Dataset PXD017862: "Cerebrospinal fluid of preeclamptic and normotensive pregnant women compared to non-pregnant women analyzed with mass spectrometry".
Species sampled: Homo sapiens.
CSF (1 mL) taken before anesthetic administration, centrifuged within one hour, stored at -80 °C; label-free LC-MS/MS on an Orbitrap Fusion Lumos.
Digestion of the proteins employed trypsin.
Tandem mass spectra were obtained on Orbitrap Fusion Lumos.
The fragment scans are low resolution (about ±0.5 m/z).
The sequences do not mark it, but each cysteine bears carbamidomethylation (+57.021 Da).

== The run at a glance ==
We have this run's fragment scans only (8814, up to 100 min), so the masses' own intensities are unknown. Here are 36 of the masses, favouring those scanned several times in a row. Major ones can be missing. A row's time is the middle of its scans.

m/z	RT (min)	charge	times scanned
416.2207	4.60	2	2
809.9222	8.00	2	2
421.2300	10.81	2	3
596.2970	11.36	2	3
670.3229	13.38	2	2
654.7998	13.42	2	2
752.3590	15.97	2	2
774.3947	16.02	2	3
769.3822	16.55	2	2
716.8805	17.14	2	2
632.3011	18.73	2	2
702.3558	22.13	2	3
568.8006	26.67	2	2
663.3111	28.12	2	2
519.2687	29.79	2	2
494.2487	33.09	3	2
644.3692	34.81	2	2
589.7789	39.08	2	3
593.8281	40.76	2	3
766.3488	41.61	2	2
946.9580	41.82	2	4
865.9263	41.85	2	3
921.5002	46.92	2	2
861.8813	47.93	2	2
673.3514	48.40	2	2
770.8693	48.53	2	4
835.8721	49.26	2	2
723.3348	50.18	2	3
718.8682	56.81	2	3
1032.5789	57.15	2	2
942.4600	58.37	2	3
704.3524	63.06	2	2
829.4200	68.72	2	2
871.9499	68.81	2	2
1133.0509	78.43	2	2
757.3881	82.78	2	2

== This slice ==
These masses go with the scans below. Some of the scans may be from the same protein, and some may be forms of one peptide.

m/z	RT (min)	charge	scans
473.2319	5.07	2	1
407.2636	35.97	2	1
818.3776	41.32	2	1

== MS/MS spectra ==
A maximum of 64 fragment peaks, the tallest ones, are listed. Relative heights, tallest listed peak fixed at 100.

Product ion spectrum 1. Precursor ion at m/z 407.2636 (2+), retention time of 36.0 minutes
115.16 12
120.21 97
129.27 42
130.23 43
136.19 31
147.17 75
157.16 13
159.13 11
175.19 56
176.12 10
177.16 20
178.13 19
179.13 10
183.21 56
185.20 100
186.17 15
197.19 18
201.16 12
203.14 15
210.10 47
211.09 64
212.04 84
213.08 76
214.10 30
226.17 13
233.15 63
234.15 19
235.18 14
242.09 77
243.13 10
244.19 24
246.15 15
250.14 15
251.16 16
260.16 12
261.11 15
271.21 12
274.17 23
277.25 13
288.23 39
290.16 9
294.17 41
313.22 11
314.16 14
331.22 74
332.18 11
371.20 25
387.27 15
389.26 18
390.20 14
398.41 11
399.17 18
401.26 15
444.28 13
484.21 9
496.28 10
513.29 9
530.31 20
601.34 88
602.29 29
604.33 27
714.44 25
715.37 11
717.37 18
First choice: [Acetyl]-GLLSILR
ID confidence: uncertain
Also possible: [Acetyl]-GLISLLR (uncertain)
Source protein: Protocadherin Fat 1 (FAT1, Q14517) (or a close relative)
Peak identities (top candidate): y1 = 175.19 | a2 = 185.20 | y2 = 288.23 | prec-H2O++ = 398.41 | y3 = 401.26 | y5 = 601.34 | y5 M+1 = 602.29 | y6 = 714.44 | y6 M+1 = 715.37

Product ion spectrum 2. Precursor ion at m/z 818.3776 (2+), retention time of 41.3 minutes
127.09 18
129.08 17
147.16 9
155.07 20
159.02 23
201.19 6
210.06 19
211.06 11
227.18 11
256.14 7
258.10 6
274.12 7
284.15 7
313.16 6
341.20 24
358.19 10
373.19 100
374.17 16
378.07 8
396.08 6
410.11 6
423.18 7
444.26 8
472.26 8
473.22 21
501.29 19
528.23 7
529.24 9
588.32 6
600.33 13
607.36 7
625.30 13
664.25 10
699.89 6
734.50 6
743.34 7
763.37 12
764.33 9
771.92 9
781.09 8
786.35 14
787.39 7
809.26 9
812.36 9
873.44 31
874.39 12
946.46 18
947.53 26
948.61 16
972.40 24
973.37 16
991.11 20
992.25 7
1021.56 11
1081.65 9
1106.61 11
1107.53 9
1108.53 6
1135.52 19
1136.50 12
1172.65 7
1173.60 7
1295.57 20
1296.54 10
First choice: GPWCYVSGEAGVPEK
ID confidence: secure
Also possible: none
Source protein: Phosphoinositide-3-kinase-interacting protein 1 (PIK3IP1, Q96FE7)
Peak identities: a2 = 127.09 | y1-H2O = 129.08 | y1 = 147.16 | b2 = 155.07 | imm. W = 159.02 | y2-H2O = 258.10 | a3 = 313.16 | b3 = 341.20 | y3 = 373.19 | y3 M+1 = 374.17 | y4 = 472.26 | a4 = 473.22 | b4 = 501.29 | y5 = 529.24 | y6 = 600.33 | b5 = 664.25 | b6 = 763.37 | y8 = 786.35 | y8 M+1 = 787.39 | prec-H2O++ = 809.26 | y9 = 873.44 | y9 M+1 = 874.39 | y10 = 972.40 | y10 M+1 = 973.37 | y11 = 1135.52 | y11 M+1 = 1136.50 | y12 = 1295.57 | y12 M+1 = 1296.54

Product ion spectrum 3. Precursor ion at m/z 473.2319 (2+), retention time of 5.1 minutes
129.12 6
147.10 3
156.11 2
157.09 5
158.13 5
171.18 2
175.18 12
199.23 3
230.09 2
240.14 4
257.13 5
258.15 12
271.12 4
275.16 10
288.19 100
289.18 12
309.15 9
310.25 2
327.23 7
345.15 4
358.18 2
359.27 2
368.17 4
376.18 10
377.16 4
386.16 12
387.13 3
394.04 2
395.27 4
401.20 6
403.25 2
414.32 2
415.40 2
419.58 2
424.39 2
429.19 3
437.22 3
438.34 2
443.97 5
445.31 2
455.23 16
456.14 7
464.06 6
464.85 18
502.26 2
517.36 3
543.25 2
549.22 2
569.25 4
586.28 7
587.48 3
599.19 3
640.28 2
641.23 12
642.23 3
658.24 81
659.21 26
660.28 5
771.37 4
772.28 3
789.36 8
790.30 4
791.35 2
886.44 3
First choice: RPCEDLR
ID confidence: secure
Also possible: none
Source protein: Phosphoinositide-3-kinase-interacting protein 1 (PIK3IP1, Q96FE7)
Peak identities: a1 = 129.12 | y1-H2O = 157.09 | y1 = 175.18 | y2-NH3 = 271.12 | y2 = 288.19 | a3 or y3-NH3 = 386.16 | y3 = 403.25 | b3 = 414.32 | b4 = 543.25 | b5-H2O = 640.28 | b5-NH3 = 641.23 | b5-NH3 M+1 = 642.23 | b5 = 658.24 | b5 M+1 = 659.21 | y6 = 789.36 | y6 M+1 = 790.30

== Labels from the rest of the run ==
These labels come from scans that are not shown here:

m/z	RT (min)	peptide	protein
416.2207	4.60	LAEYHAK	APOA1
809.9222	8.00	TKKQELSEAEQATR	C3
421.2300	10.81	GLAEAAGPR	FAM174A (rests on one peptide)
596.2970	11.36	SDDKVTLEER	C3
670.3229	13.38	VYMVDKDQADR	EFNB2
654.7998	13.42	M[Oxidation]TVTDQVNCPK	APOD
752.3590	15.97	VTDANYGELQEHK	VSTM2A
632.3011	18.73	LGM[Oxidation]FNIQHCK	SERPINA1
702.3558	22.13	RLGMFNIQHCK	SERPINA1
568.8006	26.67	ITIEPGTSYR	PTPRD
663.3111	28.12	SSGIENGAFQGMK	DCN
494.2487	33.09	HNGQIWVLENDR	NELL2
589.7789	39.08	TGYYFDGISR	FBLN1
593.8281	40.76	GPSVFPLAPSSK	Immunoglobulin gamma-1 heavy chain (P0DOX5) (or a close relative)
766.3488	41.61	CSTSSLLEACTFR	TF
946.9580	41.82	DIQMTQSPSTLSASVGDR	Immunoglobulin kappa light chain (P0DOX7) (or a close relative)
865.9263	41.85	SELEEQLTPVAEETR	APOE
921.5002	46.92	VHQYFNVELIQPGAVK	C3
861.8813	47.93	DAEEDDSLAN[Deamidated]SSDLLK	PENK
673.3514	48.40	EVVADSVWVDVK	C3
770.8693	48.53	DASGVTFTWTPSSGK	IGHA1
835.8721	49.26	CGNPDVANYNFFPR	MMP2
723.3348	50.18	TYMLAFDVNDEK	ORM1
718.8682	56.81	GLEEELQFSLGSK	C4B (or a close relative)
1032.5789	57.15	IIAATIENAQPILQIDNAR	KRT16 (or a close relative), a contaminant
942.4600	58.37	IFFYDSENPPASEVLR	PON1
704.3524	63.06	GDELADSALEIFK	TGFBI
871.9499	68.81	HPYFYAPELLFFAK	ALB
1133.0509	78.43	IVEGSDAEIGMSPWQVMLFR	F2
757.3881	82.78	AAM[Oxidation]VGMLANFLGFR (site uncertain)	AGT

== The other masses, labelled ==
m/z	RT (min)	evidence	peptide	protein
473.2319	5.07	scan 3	RPCEDLR	PIK3IP1
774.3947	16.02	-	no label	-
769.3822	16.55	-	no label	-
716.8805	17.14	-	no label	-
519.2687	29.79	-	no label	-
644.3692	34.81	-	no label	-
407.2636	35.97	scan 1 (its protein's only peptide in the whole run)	[Acetyl]-GLLSILR (I or L uncertain)	FAT1 (or a close relative) (rests on one peptide)
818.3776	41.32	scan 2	GPWCYVSGEAGVPEK	PIK3IP1
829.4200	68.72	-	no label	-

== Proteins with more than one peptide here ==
- Scans 2 and 3: 2 peptides of Phosphoinositide-3-kinase-interacting protein 1 (PIK3IP1, Q96FE7). These scans cover residues 79-100 of its 263 residues.